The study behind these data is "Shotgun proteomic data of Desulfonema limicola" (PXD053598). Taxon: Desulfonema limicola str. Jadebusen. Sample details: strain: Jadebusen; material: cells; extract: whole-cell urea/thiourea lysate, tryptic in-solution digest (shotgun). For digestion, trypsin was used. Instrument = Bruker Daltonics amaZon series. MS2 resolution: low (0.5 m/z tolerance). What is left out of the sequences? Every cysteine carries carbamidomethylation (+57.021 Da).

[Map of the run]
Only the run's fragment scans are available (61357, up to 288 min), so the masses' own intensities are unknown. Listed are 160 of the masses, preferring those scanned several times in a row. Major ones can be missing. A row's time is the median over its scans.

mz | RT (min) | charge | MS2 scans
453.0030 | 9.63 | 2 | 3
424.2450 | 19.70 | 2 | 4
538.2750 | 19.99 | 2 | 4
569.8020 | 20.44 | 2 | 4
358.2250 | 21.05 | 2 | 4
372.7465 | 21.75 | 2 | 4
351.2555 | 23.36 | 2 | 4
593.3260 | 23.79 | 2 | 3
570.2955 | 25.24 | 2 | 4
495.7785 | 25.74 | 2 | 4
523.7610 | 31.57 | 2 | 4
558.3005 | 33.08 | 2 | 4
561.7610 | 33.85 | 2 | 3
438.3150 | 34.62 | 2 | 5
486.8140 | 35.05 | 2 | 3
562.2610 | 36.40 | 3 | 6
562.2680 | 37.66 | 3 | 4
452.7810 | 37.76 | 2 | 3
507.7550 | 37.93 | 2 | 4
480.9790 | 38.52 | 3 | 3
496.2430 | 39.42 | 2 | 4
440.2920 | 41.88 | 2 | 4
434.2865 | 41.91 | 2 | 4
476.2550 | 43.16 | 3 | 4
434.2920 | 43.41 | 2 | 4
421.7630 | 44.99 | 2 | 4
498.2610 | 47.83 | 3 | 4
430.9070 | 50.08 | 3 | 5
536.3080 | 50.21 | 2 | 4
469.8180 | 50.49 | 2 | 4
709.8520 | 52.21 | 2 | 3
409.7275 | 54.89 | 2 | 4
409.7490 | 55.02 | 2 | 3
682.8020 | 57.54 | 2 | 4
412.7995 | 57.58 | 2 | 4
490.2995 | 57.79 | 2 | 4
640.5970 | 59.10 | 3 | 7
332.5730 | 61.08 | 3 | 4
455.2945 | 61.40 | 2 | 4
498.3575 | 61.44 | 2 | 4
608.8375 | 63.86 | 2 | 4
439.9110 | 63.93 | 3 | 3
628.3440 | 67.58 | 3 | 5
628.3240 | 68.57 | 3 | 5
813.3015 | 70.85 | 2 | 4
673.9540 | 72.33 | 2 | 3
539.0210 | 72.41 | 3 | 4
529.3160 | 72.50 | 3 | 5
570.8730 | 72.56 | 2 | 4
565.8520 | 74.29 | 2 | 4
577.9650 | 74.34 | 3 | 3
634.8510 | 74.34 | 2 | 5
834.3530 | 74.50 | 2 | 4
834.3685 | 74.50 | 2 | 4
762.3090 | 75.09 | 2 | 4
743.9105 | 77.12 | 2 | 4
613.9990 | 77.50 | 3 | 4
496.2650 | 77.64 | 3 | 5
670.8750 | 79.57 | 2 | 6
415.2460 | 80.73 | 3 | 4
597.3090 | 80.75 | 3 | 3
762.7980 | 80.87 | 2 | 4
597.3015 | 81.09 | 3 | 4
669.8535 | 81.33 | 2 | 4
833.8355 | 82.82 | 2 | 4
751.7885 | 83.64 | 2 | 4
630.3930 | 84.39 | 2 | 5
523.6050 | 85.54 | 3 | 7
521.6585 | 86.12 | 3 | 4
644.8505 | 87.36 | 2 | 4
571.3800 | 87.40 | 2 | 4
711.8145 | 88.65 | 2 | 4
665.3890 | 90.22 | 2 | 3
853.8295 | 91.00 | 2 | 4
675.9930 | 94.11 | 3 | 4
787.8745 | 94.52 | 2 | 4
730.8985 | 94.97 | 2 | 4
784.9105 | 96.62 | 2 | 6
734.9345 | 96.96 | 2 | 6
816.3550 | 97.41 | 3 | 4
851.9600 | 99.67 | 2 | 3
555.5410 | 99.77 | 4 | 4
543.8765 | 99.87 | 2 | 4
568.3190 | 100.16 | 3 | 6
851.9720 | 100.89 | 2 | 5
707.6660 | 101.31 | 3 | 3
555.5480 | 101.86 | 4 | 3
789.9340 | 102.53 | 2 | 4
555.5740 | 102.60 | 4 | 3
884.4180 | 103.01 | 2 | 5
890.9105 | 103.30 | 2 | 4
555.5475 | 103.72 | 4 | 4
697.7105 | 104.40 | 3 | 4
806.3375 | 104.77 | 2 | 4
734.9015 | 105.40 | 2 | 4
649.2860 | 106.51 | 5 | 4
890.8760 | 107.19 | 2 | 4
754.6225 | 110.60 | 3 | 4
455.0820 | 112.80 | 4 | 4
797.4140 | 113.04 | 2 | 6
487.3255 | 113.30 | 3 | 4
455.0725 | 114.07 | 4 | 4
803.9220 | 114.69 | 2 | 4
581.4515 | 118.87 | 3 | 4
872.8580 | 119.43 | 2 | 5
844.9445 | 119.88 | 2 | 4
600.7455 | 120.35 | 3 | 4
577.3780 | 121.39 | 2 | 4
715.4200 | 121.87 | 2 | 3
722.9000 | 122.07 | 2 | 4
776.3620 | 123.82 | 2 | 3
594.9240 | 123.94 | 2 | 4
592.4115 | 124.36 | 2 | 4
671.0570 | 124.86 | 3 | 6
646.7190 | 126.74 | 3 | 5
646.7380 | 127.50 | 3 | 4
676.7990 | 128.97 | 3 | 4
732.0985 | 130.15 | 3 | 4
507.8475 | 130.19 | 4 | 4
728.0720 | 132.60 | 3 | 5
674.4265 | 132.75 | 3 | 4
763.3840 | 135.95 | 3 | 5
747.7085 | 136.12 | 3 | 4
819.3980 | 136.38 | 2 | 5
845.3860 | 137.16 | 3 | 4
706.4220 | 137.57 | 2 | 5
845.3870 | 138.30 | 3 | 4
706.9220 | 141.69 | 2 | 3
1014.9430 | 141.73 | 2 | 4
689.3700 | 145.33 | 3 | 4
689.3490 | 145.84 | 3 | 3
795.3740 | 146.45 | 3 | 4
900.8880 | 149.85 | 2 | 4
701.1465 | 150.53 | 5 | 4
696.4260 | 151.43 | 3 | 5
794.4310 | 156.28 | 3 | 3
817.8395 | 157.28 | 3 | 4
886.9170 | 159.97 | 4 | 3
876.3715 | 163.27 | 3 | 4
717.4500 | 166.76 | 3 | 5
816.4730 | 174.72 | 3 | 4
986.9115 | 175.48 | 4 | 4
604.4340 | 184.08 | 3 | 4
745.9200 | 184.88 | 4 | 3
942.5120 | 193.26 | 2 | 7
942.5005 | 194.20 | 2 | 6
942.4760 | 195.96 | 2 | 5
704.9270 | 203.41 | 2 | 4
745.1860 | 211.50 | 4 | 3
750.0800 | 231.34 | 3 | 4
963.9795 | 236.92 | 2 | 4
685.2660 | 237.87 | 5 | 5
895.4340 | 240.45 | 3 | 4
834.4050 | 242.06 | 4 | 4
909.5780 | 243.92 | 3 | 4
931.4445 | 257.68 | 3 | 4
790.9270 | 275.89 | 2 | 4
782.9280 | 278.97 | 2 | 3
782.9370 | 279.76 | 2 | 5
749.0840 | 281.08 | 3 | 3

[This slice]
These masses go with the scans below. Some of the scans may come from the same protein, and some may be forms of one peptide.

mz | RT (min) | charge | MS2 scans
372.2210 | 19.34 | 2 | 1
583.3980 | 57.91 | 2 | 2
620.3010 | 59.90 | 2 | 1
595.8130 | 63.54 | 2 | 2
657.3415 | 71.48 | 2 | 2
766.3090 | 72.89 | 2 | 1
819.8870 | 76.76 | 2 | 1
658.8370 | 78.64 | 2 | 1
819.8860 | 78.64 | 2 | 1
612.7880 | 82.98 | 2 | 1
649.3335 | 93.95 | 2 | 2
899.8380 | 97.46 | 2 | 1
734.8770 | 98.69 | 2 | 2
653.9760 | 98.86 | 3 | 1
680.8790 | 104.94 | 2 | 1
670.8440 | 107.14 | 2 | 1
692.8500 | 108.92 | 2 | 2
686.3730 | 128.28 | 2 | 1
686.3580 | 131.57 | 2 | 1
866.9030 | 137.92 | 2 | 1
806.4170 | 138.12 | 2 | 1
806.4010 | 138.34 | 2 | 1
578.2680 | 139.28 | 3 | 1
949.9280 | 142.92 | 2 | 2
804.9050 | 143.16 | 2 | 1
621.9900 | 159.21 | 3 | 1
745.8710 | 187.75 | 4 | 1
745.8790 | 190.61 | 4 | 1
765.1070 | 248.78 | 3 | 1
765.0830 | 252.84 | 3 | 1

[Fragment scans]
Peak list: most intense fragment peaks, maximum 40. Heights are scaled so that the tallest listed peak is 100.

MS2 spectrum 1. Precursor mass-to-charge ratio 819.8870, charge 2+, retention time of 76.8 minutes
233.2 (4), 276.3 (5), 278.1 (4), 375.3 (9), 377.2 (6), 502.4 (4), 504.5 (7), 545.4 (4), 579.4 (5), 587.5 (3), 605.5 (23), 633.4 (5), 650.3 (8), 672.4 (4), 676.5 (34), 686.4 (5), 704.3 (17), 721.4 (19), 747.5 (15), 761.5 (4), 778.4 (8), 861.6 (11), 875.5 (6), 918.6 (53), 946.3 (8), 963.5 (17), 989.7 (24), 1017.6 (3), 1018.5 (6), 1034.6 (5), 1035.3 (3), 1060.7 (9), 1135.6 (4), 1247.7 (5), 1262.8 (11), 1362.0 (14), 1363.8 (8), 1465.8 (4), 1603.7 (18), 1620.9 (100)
Peak assignments: 276.3 (y2+), 375.3 (y3+), 504.5 (y4+), 605.5 (y5+), 676.5 (y6+), 747.5 (y7+), 861.6 (y8+), 918.6 (y9+), 989.7 (y10+), 1060.7 (y11+), 1262.8 (y13+), 1362.0 (y14+), 377.2 (b3+), 579.4 (b5+), 650.3 (b6+), 721.4 (b7+), 778.4 (b8+), 963.5 (b10+), 1034.6 (b11+), 1135.6 (b12+), 1363.8 (b14+), 587.5 (y5-H2O+), 672.4 (y14-H2O++), 633.4 (b6-NH3+), 704.3 (b7-NH3+), 761.5 (b8-NH3+), 875.5 (b9-NH3+), 1017.6 (b11-NH3+), 1247.7 (b13-NH3+)
First choice: YNVSDAAGNAATEVTR
Confidence: 0.99
From: Immunoglobulin-like fold-containing and DUF5011 (dnl_07800, A0A975B4D6)

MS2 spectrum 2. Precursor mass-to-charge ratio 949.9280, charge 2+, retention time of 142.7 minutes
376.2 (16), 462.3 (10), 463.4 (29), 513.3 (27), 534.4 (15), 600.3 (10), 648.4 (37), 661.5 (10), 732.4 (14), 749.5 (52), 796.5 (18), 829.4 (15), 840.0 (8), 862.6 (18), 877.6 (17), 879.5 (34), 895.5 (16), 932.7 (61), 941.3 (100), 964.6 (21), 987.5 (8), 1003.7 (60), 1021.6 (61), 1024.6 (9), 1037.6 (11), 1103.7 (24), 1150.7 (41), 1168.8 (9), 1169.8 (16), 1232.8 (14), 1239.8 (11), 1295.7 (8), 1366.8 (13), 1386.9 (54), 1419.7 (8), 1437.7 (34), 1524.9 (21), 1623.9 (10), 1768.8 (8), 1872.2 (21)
Peak assignments: 462.3 (y4+), 648.4 (y5+), 749.5 (y6+), 862.6 (y7+), 1103.7 (y10+), 1386.9 (y13+), 840.0 (y15++), 513.3 (b4+), 796.5 (b7+), 895.5 (b8+), 1037.6 (b10+), 1150.7 (b11+), 1437.7 (b13+), 1623.9 (b15+), 732.4 (y6-NH3+), 987.5 (y9-NH3+), 877.6 (b8-H2O+), 1419.7 (b13-H2O+), 1524.9 (a14+), 941.3 (parent-H2O++)
First choice: YGYEPADVAALTWDATR
Confidence: 0.99
From: Amino acid ABC transporter, substrate binding protein (dnl_43310, A0A975GHW3)

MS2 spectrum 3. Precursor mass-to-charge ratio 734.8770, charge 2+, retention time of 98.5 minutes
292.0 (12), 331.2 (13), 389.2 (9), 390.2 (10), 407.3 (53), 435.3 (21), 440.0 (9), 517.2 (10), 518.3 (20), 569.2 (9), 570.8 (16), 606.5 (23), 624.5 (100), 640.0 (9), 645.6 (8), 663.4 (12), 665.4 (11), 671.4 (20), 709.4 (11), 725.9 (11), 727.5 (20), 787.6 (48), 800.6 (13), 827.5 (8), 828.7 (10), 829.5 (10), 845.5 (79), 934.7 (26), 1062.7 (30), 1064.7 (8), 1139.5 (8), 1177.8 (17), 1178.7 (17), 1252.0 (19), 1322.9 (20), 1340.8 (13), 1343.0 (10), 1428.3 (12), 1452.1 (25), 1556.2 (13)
Peak assignments: 331.2 (y3+), 624.5 (y6+), 787.6 (y7+), 934.7 (y8+), 1062.7 (y9+), 1177.8 (y10+), 1340.8 (y11+), 407.3 (b3+), 845.5 (b6+), 1322.9 (b11+), 606.5 (y6-H2O+), 389.2 (b3-H2O+), 390.2 (b3-NH3+), 517.2 (b4-H2O+), 518.3 (b4-NH3+), 665.4 (b5-NH3+), 827.5 (b6-H2O+), 725.9 (parent-H2O++)
First choice: KYDQFYPPVIAK
Confidence: 0.99
From: Sulfite reductase, dissimilatory-type, subunit beta (dsrB, A0A975GFU4)

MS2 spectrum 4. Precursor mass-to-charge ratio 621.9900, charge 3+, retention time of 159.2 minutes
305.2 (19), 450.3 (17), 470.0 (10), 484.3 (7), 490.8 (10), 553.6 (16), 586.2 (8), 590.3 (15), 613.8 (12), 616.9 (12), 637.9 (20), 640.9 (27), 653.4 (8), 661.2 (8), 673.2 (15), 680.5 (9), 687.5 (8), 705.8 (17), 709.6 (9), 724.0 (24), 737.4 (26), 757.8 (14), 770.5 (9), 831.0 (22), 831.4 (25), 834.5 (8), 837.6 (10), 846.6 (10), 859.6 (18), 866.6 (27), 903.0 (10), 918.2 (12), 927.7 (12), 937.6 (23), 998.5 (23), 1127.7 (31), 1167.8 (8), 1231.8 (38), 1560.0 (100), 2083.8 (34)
Peak assignments: 305.2 (y3+), 590.3 (y6+), 737.4 (y7+), 866.6 (y8+), 937.6 (y9+), 927.7 (b9+), 998.5 (b10+), 1127.7 (b11+), 637.9 (b12++), 724.0 (b14++), 1560.0 (b15+), 831.4 (b16++), 859.6 (b17++), 490.8 (b10-H2O++)
First choice: SLKDAIADIAEFDGITGK
Confidence: 0.90
From: Amino acid ABC transporter, substrate binding protein (dnl_43310, A0A975GHW3)

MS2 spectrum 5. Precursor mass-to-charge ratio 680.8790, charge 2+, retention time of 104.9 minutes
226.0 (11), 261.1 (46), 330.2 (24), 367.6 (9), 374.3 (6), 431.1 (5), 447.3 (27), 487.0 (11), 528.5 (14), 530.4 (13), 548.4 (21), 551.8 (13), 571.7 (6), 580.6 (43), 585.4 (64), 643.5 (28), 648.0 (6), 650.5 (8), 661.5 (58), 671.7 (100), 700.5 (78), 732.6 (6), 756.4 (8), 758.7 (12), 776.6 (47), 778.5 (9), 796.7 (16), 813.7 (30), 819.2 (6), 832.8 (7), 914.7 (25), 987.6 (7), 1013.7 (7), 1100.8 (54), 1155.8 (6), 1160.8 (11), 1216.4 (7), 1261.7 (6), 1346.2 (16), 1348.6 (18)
Peak assignments: 374.3 (y3+), 528.5 (y5+), 585.4 (y6+), 700.5 (y7+), 813.7 (y8+), 914.7 (y9+), 1013.7 (y10+), 1160.8 (y11+), 1261.7 (y12+), 447.3 (b4+), 548.4 (b5+), 661.5 (b6+), 776.6 (b7+), 987.6 (b10+), 1100.8 (b11+), 330.2 (b3-H2O+), 530.4 (b5-H2O+), 643.5 (b6-H2O+), 758.7 (b7-H2O+), 671.7 (parent-H2O++)
First choice: VTFVTIDGPGINK
Confidence: 0.99
From: TRAP transporter, receptor protein (dnl_17890, A0A975B666)

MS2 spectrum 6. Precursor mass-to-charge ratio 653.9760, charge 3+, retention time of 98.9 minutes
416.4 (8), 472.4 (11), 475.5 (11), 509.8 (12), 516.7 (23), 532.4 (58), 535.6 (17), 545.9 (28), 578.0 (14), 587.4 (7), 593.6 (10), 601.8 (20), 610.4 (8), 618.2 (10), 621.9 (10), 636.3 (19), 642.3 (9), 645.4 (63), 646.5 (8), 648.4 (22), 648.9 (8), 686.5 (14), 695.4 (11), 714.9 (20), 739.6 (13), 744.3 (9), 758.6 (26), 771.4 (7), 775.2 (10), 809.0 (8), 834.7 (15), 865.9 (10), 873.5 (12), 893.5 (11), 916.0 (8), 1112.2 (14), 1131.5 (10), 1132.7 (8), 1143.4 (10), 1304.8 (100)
Peak assignments: 475.5 (y3+), 532.4 (y4+), 645.4 (y5+), 758.6 (y6+), 1304.8 (y11+), 771.4 (y13++), 509.8 (b9++), 1131.5 (b10+), 601.8 (b11++), 714.9 (b13++), 893.5 (b16++), 648.4 (parent-H2O+++), 646.5 (y5+ isotope), 1132.7 (b10+ isotope)
First choice: MCGAVHCSDIAILGYHR
Confidence: 0.99
From: Sulfite reductase, dissimilatory-type, subunit beta (dsrB, A0A975GFU4)

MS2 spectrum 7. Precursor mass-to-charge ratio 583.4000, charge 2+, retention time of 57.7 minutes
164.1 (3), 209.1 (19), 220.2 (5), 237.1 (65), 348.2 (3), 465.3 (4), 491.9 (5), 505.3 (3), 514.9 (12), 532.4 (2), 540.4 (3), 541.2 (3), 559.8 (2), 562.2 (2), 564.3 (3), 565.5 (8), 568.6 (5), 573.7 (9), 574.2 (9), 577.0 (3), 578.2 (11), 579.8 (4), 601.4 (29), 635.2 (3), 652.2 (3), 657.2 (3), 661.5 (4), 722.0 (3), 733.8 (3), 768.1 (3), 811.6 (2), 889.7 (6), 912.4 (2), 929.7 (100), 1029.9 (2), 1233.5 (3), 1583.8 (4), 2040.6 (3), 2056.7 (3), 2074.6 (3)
Peak assignments: no ion series assigned
First choice: no reliable match

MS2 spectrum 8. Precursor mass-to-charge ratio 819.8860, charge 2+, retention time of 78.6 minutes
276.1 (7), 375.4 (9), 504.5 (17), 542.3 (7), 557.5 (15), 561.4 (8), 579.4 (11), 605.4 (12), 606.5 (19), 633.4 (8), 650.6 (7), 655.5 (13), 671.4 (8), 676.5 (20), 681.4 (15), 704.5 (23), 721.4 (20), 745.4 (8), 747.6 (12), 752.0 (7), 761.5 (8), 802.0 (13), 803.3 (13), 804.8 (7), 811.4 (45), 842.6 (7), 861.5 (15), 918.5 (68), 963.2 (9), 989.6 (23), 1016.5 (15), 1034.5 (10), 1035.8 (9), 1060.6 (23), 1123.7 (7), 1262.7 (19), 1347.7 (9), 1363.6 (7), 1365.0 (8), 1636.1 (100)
Same precursor as scan 1, but 2 min later. The peaks in common include that scan's y5+, y6+, y7+, y8+, y9+, y10+, y11+ and y13+.
Peak assignments: 276.1 (y2+), 375.4 (y3+), 504.5 (y4+), 605.4 (y5+), 676.5 (y6+), 747.6 (y7+), 861.5 (y8+), 918.5 (y9+), 989.6 (y10+), 1060.6 (y11+), 1262.7 (y13+), 681.4 (y14++), 579.4 (b5+), 721.4 (b7+), 1034.5 (b11+), 1363.6 (b14+), 561.4 (b5-H2O+), 633.4 (b6-NH3+), 704.5 (b7-NH3+), 761.5 (b8-NH3+), 1016.5 (b11-H2O+)
First choice: YNVSDAAGNAATEVTR
Confidence: 0.99
From: Immunoglobulin-like fold-containing and DUF5011 (dnl_07800, A0A975B4D6)

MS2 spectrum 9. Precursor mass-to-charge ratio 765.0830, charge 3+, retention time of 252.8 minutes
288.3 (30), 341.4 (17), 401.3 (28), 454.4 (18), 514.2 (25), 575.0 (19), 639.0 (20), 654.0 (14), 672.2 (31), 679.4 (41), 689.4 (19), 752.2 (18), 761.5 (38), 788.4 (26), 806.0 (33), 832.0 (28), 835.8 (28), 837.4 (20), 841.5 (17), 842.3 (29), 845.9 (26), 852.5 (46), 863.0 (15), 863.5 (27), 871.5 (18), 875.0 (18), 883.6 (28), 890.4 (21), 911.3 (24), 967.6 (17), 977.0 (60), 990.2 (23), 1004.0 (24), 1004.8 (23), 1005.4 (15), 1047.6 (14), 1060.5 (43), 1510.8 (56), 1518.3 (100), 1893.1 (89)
Peak assignments: 288.3 (y2+), 401.3 (y3+), 514.2 (y4+), 654.0 (y11++), 863.5 (y14++), 977.0 (y16++), 341.4 (b3+), 454.4 (b4+), 890.4 (b15++), 1893.1 (b16+), 1004.0 (b17++), 1060.5 (b18++), 841.5 (b7-NH3+)
First choice: NLIIDCEEPIVIIEQLILR
Confidence: 0.90
From: Bacterial sensory transduction regulator (dnl_25370, A0A975B7I5)

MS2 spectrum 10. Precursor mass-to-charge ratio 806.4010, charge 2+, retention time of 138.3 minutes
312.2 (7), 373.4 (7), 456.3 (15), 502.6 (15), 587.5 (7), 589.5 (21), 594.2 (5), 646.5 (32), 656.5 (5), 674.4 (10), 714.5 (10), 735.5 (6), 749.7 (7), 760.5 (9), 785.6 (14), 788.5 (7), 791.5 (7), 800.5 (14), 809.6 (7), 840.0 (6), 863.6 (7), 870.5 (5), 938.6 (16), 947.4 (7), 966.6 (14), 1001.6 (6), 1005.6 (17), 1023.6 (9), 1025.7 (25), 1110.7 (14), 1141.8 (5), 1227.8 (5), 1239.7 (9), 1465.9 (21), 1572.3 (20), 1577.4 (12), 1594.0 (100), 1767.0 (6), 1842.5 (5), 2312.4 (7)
Peak assignments: 373.4 (y3+), 502.6 (y4+), 589.5 (y5+), 646.5 (y6+), 809.6 (y7+), 938.6 (y8+), 1025.7 (y9+), 1227.8 (y11+), 714.5 (y13++), 456.3 (b5+), 587.5 (b6+), 674.4 (b7+), 966.6 (b9+), 1023.6 (b10+), 1110.7 (b11+), 1239.7 (b12+), 1465.9 (b14+), 791.5 (y7-H2O+), 656.5 (b7-H2O+), 785.6 (b8-H2O+), 1005.6 (b10-H2O+)
First choice: ALSLAMSEYGSELLK
Confidence: 0.99
From: Bacterial sensory transduction regulator (dnl_25370, A0A975B7I5)

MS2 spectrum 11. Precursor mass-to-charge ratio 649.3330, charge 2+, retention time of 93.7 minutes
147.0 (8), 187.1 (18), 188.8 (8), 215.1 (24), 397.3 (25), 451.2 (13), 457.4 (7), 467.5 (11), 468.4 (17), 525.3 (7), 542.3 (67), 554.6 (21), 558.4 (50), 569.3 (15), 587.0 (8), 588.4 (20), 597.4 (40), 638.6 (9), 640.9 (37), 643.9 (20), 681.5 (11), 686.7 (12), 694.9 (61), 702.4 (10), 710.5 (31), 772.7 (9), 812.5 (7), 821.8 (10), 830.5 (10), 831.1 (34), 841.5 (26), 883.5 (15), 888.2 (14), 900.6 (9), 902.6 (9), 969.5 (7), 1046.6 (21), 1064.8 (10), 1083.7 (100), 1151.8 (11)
Peak assignments: 397.3 (y3+), 468.4 (y4+), 597.4 (y5+), 710.5 (y6+), 841.5 (y7+), 969.5 (y8+), 1083.7 (y9+), 542.3 (y9++), 215.1 (b2+), 457.4 (b4+), 588.4 (b5+), 830.5 (b7+), 812.5 (b7-H2O+), 883.5 (b8-H2O+), 1046.6 (b9-H2O+)
First choice: TINQMIEAYSK
Confidence: 0.99
From: Sulfite reductase, dissimilatory-type, subunit beta (dsrB, A0A975GFU4)

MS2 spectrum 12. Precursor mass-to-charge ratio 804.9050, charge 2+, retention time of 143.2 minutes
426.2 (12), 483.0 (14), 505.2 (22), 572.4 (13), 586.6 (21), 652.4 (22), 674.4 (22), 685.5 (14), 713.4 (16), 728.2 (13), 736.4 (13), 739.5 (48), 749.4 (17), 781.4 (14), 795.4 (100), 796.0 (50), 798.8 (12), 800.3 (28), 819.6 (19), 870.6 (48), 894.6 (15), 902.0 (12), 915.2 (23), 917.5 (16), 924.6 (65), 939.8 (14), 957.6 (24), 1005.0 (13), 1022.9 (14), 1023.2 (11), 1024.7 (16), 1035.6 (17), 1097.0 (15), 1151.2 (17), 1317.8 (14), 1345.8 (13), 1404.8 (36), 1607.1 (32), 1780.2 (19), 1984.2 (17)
Peak assignments: 505.2 (y4+), 652.4 (y5+), 739.5 (y6+), 924.6 (y8+), 586.6 (b5+), 685.5 (b6+), 870.6 (b8+), 957.6 (b9+), 795.4 (parent-H2O++)
First choice: MLLDIVGQSFNTDR
Confidence: 0.90
From: OmpA-like domain-containing protein (dnl_48900, A0A975GJ20)

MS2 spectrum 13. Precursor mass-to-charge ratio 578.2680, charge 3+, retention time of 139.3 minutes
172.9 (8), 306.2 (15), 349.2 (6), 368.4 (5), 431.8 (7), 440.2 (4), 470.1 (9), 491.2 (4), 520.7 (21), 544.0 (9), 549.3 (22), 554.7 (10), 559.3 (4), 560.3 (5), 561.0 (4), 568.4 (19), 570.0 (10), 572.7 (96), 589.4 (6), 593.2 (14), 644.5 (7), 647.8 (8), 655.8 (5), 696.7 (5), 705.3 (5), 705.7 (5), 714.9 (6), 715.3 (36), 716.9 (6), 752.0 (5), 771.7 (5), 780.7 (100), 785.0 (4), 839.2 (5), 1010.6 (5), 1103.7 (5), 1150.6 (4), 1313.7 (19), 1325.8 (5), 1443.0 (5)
Peak assignments: 306.2 (y2+), 549.3 (y4+), 470.1 (y7++), 544.0 (y8++), 715.3 (y11++), 554.7 (y13+++), 172.9 (b2+), 647.8 (b11-H2O++), 705.3 (b12-H2O++), 593.2 (b10++ or y9++), 572.7 (parent-H2O+++)
First choice: ATMDEVFKDFQDMR
Confidence: 0.99
From: Sulfite reductase, dissimilatory-type, subunit beta (dsrB, A0A975GFU4)

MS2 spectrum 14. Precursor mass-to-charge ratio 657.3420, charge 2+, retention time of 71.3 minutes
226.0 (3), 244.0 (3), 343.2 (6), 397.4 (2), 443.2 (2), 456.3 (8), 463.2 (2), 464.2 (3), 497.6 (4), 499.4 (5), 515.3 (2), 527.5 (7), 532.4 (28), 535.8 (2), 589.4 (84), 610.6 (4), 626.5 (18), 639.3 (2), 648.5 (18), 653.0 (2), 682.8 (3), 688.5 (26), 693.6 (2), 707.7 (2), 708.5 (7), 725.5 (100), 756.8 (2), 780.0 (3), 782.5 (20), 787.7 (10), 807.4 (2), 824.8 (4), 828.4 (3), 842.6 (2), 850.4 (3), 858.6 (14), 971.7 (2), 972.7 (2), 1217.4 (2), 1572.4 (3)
Peak assignments: 532.4 (y5+), 589.4 (y6+), 688.5 (y7+), 787.7 (y8+), 858.6 (y9+), 971.7 (y10+), 535.8 (y11++), 343.2 (b3+), 456.3 (b4+), 527.5 (b5+), 626.5 (b6+), 725.5 (b7+), 782.5 (b8+), 515.3 (y5-NH3+), 708.5 (b7-NH3+), 499.4 (a5+), 648.5 (parent-H2O++)
First choice: DQVIAVVGPNSSK
Confidence: 0.99
From: Amino acid ABC transporter, substrate binding protein (dnl_43310, A0A975GHW3)

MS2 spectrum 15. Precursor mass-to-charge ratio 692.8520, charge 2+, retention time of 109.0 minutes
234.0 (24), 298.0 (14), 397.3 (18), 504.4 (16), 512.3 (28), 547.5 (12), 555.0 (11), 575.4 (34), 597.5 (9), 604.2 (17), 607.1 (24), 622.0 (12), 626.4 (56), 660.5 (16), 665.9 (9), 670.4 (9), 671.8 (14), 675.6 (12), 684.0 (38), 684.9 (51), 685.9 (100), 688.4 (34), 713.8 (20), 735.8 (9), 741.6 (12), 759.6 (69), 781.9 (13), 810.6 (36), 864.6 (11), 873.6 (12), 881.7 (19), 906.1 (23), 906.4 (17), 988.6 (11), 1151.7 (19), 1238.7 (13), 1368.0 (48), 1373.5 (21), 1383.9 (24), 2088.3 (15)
Peak assignments: 234.0 (y2+), 397.3 (y3+), 512.3 (y4+), 626.4 (y5+), 810.6 (y7+), 881.7 (y8+), 504.4 (b5+), 575.4 (b6+), 688.4 (b7+), 759.6 (b8+), 873.6 (b9+), 988.6 (b10+), 1151.7 (b11+), 1238.7 (b12+), 864.6 (y8-NH3+), 670.4 (b7-H2O+), 741.6 (b8-H2O+), 547.5 (a6+), 660.5 (a7+), 684.0 (parent-H2O++)
First choice: AGVLYALANDYSK
Confidence: 0.99
From: Amino acid ABC transporter, substrate binding protein (dnl_43310, A0A975GHW3)

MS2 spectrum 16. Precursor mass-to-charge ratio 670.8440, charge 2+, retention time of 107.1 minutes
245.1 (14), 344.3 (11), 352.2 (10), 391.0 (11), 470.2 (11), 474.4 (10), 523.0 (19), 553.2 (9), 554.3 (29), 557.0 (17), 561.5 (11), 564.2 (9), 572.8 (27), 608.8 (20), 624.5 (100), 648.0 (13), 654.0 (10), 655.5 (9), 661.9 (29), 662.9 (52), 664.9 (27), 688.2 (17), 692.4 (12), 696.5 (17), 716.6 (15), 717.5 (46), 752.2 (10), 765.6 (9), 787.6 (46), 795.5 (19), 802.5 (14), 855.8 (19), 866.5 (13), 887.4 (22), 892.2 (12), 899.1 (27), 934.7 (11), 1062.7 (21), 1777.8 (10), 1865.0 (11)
Relative to scan 3, the neutral mass is about 128.07 Da lighter. Shared peaks include that scan's y6+, y7+, y8+ and y9+. Shifted by that mass: that scan's b6+ to 717.5 (b5+ here).
Peak assignments: 624.5 (y6+), 787.6 (y7+), 934.7 (y8+), 1062.7 (y9+), 554.3 (b4+), 717.5 (b5+), 661.9 (parent-H2O++)
First choice: YDQFYPPVIAK
Confidence: 0.85
From: Sulfite reductase, dissimilatory-type, subunit beta (dsrB, A0A975GFU4)

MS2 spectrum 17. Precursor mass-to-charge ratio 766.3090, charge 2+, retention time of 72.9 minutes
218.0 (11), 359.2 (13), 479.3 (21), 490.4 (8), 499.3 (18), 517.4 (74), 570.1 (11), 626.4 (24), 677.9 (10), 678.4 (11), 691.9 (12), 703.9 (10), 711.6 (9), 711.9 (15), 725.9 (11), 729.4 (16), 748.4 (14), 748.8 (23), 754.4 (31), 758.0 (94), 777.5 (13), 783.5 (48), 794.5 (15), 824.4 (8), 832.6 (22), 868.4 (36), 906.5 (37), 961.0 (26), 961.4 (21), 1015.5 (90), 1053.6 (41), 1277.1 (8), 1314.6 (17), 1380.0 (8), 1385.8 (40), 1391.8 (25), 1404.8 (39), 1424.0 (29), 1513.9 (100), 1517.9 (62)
Peak assignments: 479.3 (y4+), 626.4 (y5+), 1015.5 (y8+), 359.2 (b3+), 517.4 (b5+), 777.5 (b7+), 906.5 (b8+), 1053.6 (b9+), 1314.6 (b11+), 1385.8 (b12+), 499.3 (b5-H2O+)
First choice: KDDGTPYEFCTAQ
Confidence: 0.99
From: Immunoglobulin-like fold-containing and DUF5011 (dnl_07800, A0A975B4D6)

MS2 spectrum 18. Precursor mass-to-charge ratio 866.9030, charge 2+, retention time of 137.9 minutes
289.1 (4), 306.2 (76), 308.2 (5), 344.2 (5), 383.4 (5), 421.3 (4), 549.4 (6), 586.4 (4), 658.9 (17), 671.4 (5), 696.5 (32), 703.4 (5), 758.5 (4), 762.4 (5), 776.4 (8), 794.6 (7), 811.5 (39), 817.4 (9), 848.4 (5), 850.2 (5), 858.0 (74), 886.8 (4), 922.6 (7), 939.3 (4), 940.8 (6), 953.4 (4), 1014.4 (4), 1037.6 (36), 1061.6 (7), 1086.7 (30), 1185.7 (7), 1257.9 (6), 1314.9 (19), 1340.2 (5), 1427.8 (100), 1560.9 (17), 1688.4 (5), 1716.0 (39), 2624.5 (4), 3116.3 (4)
Peak assignments: 306.2 (y2+), 421.3 (y3+), 549.4 (y4+), 696.5 (y5+), 811.5 (y6+), 1086.7 (y8+), 1185.7 (y9+), 1314.9 (y10+), 1560.9 (y12+), 922.6 (b8+), 1037.6 (b9+), 1427.8 (b12+), 776.4 (b7-H2O+), 858.0 (parent-H2O++)
First choice: ATMDEVFKDFQDMR
Confidence: 0.99
From: Sulfite reductase, dissimilatory-type, subunit beta (dsrB, A0A975GFU4)

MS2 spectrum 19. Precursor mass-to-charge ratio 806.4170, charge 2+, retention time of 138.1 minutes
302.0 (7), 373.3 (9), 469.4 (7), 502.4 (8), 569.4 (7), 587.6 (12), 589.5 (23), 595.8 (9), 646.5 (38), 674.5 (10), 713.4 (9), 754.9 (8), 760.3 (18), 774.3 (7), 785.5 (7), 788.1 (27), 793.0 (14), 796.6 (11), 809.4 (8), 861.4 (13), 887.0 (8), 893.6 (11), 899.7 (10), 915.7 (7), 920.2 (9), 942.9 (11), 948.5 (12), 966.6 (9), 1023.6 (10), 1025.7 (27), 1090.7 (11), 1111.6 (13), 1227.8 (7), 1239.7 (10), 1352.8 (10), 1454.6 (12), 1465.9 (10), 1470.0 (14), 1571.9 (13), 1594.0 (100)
Same precursor as scan 10 and at about the same time. Recurring here: that scan's b14+, y3+, y4+, y5+, y6+, y7+, y9+ and y11+.
Peak assignments: 373.3 (y3+), 502.4 (y4+), 589.5 (y5+), 646.5 (y6+), 809.4 (y7+), 1025.7 (y9+), 1227.8 (y11+), 587.6 (b6+), 674.5 (b7+), 966.6 (b9+), 1023.6 (b10+), 1239.7 (b12+), 1352.8 (b13+), 1465.9 (b14+), 569.4 (b6-H2O+), 785.5 (b8-H2O+), 948.5 (b9-H2O+)
First choice: ALSLAMSEYGSELLK
Confidence: 0.99
From: Bacterial sensory transduction regulator (dnl_25370, A0A975B7I5)

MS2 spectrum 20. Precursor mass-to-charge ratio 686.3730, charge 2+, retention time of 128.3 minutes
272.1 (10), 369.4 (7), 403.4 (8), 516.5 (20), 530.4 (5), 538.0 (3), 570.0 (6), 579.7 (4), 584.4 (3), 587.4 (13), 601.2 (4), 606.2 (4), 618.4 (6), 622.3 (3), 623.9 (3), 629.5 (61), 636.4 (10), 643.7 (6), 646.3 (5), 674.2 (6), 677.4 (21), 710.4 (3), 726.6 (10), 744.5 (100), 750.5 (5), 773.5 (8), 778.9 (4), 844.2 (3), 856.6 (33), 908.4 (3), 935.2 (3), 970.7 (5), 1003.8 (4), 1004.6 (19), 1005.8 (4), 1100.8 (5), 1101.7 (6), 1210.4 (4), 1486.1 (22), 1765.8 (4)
Peak assignments: 403.4 (y3+), 856.6 (y7+), 538.0 (y9++), 587.4 (y10++), 369.4 (b4+), 516.5 (b5+), 629.5 (b6+), 726.6 (b7+), 1100.8 (b10+), 677.4 (parent-H2O++)
First choice: VVVAFLPNEMPR
Confidence: 0.99
From: Sulfite reductase, dissimilatory-type, subunit beta (dsrB, A0A975GFU4)

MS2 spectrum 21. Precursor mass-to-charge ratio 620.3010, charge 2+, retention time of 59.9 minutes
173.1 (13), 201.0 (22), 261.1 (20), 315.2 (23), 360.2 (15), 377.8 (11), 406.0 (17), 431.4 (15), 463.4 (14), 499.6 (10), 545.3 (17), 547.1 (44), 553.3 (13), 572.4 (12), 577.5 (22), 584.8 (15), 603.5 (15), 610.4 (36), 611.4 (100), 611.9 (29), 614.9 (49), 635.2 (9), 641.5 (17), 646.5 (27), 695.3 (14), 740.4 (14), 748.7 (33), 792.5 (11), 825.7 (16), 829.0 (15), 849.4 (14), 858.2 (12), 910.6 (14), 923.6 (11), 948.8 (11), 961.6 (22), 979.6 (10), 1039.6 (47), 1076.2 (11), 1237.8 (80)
Peak assignments: 261.1 (y2+), 360.2 (y3+), 431.4 (y4+), 545.3 (y5+), 646.5 (y6+), 1039.6 (y9+), 201.0 (b2+), 695.3 (b6+), 979.6 (b9+), 173.1 (a2+), 792.5 (y7-NH3+ or b7-NH3+), 611.4 (parent-H2O++)
First choice: SIDDYTNAVNK
Confidence: 0.99
From: Probable periplasmic serine endoprotease DegP-like (degP, A0A975GFS4)

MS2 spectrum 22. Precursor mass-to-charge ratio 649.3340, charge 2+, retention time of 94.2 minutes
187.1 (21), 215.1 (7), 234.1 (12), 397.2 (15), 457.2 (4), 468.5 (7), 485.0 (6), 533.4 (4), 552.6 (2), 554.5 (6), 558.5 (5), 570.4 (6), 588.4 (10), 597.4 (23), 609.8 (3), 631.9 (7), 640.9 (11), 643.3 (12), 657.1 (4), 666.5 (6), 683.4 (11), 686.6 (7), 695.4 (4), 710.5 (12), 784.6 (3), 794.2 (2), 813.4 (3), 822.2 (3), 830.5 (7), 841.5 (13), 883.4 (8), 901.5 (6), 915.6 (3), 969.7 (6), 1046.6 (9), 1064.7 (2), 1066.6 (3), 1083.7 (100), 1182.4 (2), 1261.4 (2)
The same precursor as scan 11 and at about the same time. Shared peaks include that scan's b7+, y3+, y4+, y5+, y6+, y7+, y8+ and y9+.
Peak assignments: 234.1 (y2+), 397.2 (y3+), 468.5 (y4+), 597.4 (y5+), 710.5 (y6+), 841.5 (y7+), 969.7 (y8+), 1083.7 (y9+), 215.1 (b2+), 457.2 (b4+), 588.4 (b5+), 830.5 (b7+), 901.5 (b8+), 1064.7 (b9+), 1066.6 (y9-NH3+), 570.4 (b5-H2O+), 683.4 (b6-H2O+), 813.4 (b7-NH3+), 883.4 (b8-H2O+), 1046.6 (b9-H2O+), 187.1 (a2+)
First choice: TINQMIEAYSK
Confidence: 0.99
From: Sulfite reductase, dissimilatory-type, subunit beta (dsrB, A0A975GFU4)

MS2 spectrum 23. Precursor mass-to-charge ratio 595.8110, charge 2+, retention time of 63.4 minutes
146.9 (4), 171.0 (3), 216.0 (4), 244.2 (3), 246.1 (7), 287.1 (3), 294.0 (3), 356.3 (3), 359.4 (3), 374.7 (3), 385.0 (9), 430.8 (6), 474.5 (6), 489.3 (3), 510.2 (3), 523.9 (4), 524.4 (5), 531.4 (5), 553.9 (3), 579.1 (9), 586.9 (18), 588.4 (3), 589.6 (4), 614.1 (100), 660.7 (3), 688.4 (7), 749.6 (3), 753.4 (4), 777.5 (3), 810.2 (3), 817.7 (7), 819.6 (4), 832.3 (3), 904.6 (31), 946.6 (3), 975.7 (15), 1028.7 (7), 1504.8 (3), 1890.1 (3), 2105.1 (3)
Peak assignments: 146.9 (y1+), 246.1 (y2+), 359.4 (y3+), 474.5 (y4+), 904.6 (y8+), 975.7 (y9+), 523.9 (y10++), 216.0 (b3+), 287.1 (b4+), 489.3 (b6+), 832.3 (b9+), 356.3 (b5-H2O+), 586.9 (parent-H2O++)
First choice: SGAASDDIDIVK
Confidence: 0.99
From: 6,7-dimethyl-8-ribityllumazine synthase (ribH, A0A975GFT4)

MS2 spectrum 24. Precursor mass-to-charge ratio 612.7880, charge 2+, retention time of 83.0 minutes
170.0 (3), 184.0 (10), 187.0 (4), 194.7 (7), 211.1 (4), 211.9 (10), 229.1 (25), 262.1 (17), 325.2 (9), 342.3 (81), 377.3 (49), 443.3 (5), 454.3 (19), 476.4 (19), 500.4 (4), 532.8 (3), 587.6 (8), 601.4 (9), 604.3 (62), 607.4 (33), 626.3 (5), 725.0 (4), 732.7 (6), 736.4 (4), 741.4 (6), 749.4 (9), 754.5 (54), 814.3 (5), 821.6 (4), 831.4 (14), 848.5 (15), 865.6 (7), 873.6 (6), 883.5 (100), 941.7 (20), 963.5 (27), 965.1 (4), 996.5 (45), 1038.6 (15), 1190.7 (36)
Peak assignments: 262.1 (y2+), 377.3 (y3+), 476.4 (y4+), 607.4 (y5+), 754.5 (y6+), 883.5 (y7+), 996.5 (y8+), 229.1 (b2+), 342.3 (b3+), 749.4 (b6+), 848.5 (b7+), 963.5 (b8+), 736.4 (y6-H2O+), 865.6 (y7-H2O+), 211.1 (b2-H2O+), 325.2 (b3-NH3+), 454.3 (b4-NH3+), 601.4 (b5-NH3+), 831.4 (b7-NH3+), 443.3 (a4+)
First choice: NNIEFMVDDK
Confidence: 0.99
From: Sulfite reductase, dissimilatory-type, subunit beta (dsrB, A0A975GFU4)

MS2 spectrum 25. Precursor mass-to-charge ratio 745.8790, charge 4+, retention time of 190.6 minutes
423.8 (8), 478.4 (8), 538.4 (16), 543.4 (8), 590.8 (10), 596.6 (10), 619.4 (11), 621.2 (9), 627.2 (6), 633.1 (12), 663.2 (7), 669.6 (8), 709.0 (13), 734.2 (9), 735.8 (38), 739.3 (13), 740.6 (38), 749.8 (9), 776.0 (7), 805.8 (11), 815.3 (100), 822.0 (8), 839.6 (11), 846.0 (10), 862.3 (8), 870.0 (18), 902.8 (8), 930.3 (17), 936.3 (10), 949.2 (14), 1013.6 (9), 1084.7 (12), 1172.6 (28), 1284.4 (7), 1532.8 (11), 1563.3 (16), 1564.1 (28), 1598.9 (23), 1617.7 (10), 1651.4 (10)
Peak assignments: 538.4 (y4+), 949.2 (y18++), 633.1 (y18+++), 1013.6 (y19++), 478.4 (b7++), 1084.7 (b8+), 669.6 (b11++), 739.3 (b20+++), 1172.6 (b21++), 815.3 (b22+++), 936.3 (b25+++), 619.4 (y5-H2O+)
First choice: WLYHEILEPGVLVHVAEGGDEVYTVR
Confidence: 0.90
From: Sulfite reductase, dissimilatory-type, subunit beta (dsrB, A0A975GFU4)

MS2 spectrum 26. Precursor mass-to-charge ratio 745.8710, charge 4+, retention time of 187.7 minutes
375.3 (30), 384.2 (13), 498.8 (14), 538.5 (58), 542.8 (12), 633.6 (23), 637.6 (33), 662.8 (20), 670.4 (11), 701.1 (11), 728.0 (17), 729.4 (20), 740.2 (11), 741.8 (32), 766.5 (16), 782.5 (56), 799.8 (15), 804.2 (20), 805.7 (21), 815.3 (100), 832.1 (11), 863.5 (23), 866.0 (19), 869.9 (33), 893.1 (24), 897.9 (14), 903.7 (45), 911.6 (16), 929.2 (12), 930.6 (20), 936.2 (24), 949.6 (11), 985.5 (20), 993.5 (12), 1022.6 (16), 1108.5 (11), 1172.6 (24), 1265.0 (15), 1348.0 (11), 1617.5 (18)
Same precursor as scan 25, but 3 min earlier. Recurring here: scan 25's b21++, b22+++, b25+++ and y4+.
Peak assignments: 375.3 (y3+), 538.5 (y4+), 637.6 (y5+), 766.5 (y6+), 729.4 (b5+), 542.8 (b8++), 929.2 (b16++), 993.5 (b17++), 662.8 (b17+++), 701.1 (b19+++), 1108.5 (b20++), 1172.6 (b21++), 782.5 (b21+++), 815.3 (b22+++), 869.9 (b23+++), 936.2 (b25+++), 741.8 (parent-H2O++++)
First choice: WLYHEILEPGVLVHVAEGGDEVYTVR
Confidence: 0.90
From: Sulfite reductase, dissimilatory-type, subunit beta (dsrB, A0A975GFU4)

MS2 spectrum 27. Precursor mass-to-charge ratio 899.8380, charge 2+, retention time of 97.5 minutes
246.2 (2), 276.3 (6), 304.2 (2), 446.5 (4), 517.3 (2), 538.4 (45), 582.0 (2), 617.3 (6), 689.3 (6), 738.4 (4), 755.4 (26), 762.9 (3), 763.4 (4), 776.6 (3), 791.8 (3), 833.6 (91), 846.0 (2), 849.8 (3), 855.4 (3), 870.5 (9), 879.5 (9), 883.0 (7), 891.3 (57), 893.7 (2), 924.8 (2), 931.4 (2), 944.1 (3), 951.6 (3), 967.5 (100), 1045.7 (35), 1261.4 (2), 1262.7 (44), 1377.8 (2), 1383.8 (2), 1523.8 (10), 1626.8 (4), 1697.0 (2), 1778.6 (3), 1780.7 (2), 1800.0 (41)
Peak assignments: no ion series assigned
First choice: not identified

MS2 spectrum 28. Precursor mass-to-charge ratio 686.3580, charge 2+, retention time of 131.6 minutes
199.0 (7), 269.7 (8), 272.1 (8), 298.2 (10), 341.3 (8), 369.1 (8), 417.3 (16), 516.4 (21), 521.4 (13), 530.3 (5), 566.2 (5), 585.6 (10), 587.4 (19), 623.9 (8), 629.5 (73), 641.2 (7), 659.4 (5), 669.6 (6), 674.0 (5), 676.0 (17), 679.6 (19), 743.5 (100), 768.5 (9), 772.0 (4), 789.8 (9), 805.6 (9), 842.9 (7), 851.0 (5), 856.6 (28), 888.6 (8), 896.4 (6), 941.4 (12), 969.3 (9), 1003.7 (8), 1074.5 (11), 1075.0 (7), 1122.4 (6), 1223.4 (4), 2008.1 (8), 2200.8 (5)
Same precursor as scan 20, but 3 min later. The peaks in common include that scan's b4+, b5+, b6+, y7+ and y10++.
Peak assignments: 272.1 (y2+), 743.5 (y6+), 856.6 (y7+), 1003.7 (y8+), 1074.5 (y9+), 587.4 (y10++), 199.0 (b2+), 298.2 (b3+), 369.1 (b4+), 516.4 (b5+), 629.5 (b6+), 969.3 (b9+), 341.3 (a4+), 941.4 (a9+)
First choice: VVVAFLPNEMPR
Confidence: 0.99
From: Sulfite reductase, dissimilatory-type, subunit beta (dsrB, A0A975GFU4)

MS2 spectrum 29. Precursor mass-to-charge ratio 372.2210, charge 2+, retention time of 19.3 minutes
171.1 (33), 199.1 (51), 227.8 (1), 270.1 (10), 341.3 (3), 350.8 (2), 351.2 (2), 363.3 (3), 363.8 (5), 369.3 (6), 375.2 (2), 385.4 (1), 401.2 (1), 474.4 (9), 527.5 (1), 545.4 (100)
Peak assignments: 474.4 (y5+), 545.4 (y6+), 199.1 (b2+), 270.1 (b3+), 369.3 (b4+), 171.1 (a2+), 341.3 (a4+), 363.3 (parent-H2O++)
First choice: VVAVGNGK
Confidence: 0.90
From: Co-chaperonin GroES (groS, A0A975BDD1)

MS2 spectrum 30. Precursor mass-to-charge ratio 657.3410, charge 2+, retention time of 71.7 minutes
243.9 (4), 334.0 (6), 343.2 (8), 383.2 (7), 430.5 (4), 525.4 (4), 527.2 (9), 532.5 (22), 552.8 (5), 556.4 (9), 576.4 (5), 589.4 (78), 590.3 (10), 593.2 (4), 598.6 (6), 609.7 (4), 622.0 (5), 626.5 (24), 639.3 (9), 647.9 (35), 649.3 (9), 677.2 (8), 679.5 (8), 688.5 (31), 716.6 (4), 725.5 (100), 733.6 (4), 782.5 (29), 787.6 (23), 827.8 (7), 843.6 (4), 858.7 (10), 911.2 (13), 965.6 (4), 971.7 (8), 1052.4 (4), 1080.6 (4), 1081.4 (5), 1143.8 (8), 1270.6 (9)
Same precursor as scan 14 and at about the same time. Shared peaks include that scan's b7+, b8+, y5+, y6+, y7+, y8+, y9+ and y10+.
Peak assignments: 532.5 (y5+), 589.4 (y6+), 688.5 (y7+), 787.6 (y8+), 858.7 (y9+), 971.7 (y10+), 343.2 (b3+), 626.5 (b6+), 725.5 (b7+), 782.5 (b8+), 1080.6 (b11+), 965.6 (a10+), 527.2 (b5+ or y11-H2O++), 647.9 (parent-H2O++), 649.3 (parent-NH3++), 590.3 (y6+ isotope)
First choice: DQVIAVVGPNSSK
Confidence: 0.99
From: Amino acid ABC transporter, substrate binding protein (dnl_43310, A0A975GHW3)

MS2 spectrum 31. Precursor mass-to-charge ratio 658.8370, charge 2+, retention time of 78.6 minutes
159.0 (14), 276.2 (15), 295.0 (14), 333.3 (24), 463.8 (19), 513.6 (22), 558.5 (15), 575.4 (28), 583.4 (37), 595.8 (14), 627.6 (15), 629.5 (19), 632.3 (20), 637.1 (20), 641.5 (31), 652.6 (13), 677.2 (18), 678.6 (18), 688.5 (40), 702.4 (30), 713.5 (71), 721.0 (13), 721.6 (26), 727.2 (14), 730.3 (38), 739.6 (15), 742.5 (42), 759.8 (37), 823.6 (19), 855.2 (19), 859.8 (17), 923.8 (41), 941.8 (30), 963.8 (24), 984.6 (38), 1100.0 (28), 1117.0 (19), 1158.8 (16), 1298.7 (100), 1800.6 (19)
Peak assignments: 333.3 (y3+), 575.4 (y5+), 688.5 (y6+), 759.8 (y7+), 1158.8 (y11+), 629.5 (b7+), 742.5 (b8+), 984.6 (b10+), 558.5 (b6+ or y5-NH3+)
First choice: SAEAAQALIEDAK
Confidence: 0.95
From: 3-methyl-2-oxobutanoate hydroxymethyltransferase (panB, A0A975BD89)

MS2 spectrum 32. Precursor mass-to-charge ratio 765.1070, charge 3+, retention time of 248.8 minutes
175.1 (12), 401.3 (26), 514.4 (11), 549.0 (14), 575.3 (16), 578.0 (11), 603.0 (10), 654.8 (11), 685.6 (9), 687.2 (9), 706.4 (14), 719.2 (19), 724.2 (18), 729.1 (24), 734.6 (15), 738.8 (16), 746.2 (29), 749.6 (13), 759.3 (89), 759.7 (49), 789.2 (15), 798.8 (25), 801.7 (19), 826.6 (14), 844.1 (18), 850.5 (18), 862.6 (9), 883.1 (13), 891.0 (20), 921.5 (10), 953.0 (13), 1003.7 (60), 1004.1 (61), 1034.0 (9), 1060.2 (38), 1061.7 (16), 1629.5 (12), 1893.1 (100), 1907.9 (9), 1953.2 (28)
Same precursor as scan 9, but 4 min earlier. Recurring here: that scan's b16+, b17++, b18++, y3+ and y4+.
Peak assignments: 175.1 (y1+), 401.3 (y3+), 514.4 (y4+), 549.0 (y9++), 1953.2 (y16+), 1034.0 (y17++), 826.6 (b14++), 1893.1 (b16+), 1003.7 (b17++), 1060.2 (b18++), 759.3 (parent-H2O+++)
First choice: NLIIDCEEPIVIIEQLILR
Confidence: 0.90
From: Bacterial sensory transduction regulator (dnl_25370, A0A975B7I5)

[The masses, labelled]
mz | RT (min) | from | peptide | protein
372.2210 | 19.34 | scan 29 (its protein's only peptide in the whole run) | VVAVGNGK | groS (rests on one peptide)
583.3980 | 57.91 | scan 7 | unknown | -
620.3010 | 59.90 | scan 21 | SIDDYTNAVNK | degP
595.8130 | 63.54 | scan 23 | SGAASDDIDIVK | ribH
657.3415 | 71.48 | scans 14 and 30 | DQVIAVVGPNSSK | Amino acid ABC transporter, substrate binding protein (A0A975GHW3)
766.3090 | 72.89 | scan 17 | KDDGTPYEFCTAQ | Immunoglobulin-like fold-containing and DUF5011 (A0A975B4D6)
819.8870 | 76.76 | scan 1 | YNVSDAAGNAATEVTR | Immunoglobulin-like fold-containing and DUF5011 (A0A975B4D6)
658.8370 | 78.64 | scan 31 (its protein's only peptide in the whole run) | SAEAAQALIEDAK | panB (rests on one peptide)
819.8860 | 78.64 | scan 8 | YNVSDAAGNAATEVTR | Immunoglobulin-like fold-containing and DUF5011 (A0A975B4D6)
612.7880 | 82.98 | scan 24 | NNIEFMVDDK | dsrB
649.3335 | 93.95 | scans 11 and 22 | TINQMIEAYSK | dsrB
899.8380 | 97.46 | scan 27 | unknown | -
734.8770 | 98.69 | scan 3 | KYDQFYPPVIAK | dsrB
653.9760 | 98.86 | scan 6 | MCGAVHCSDIAILGYHR | dsrB
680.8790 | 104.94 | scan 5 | VTFVTIDGPGINK | TRAP transporter, receptor protein (A0A975B666)
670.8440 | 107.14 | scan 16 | YDQFYPPVIAK | dsrB
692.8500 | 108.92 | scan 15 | AGVLYALANDYSK | Amino acid ABC transporter, substrate binding protein (A0A975GHW3)
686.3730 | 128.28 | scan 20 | VVVAFLPNEMPR | dsrB
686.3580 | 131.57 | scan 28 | VVVAFLPNEMPR | dsrB
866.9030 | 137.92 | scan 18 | ATMDEVFKDFQDMR | dsrB
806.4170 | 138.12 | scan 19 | ALSLAMSEYGSELLK | Bacterial sensory transduction regulator (A0A975B7I5)
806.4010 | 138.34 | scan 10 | ALSLAMSEYGSELLK | Bacterial sensory transduction regulator (A0A975B7I5)
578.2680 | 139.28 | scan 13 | ATMDEVFKDFQDMR | dsrB
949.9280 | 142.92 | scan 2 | YGYEPADVAALTWDATR | Amino acid ABC transporter, substrate binding protein (A0A975GHW3)
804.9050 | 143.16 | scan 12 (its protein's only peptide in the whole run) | MLLDIVGQSFNTDR | OmpA-like domain-containing protein (A0A975GJ20) (rests on one peptide)
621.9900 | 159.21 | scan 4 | SLKDAIADIAEFDGITGK | Amino acid ABC transporter, substrate binding protein (A0A975GHW3)
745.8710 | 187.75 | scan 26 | WLYHEILEPGVLVHVAEGGDEVYTVR | dsrB
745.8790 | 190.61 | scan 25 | WLYHEILEPGVLVHVAEGGDEVYTVR | dsrB
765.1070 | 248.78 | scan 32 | NLIIDCEEPIVIIEQLILR | Bacterial sensory transduction regulator (A0A975B7I5)
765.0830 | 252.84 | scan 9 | NLIIDCEEPIVIIEQLILR | Bacterial sensory transduction regulator (A0A975B7I5)

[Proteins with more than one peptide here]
- Scans 1, 8 and 17: 2 peptides of Immunoglobulin-like fold-containing and DUF5011 (dnl_07800, A0A975B4D6). These scans cover residues 234-249 and 570-582 of its 582 residues.
- Scans 2, 4, 14, 15 and 30: 4 peptides of Amino acid ABC transporter, substrate binding protein (dnl_43310, A0A975GHW3). These scans cover residues 97-109, 169-181, 301-317 and 339-356 of its 388 residues.
- Scans 3, 6, 11, 13, 16, 18, 20, 22, 24, 25, 26 and 28: 8 peptides of Sulfite reductase, dissimilatory-type, subunit beta (dsrB, A0A975GFU4). These scans cover residues 25-36, 41-66, 99-108, 164-177, 192-208, 301-312 and 319-329 of its 381 residues.
- Scans 9, 10, 19 and 32: 2 peptides of Bacterial sensory transduction regulator (dnl_25370, A0A975B7I5). These scans cover residues 39-57 and 113-127 of its 131 residues.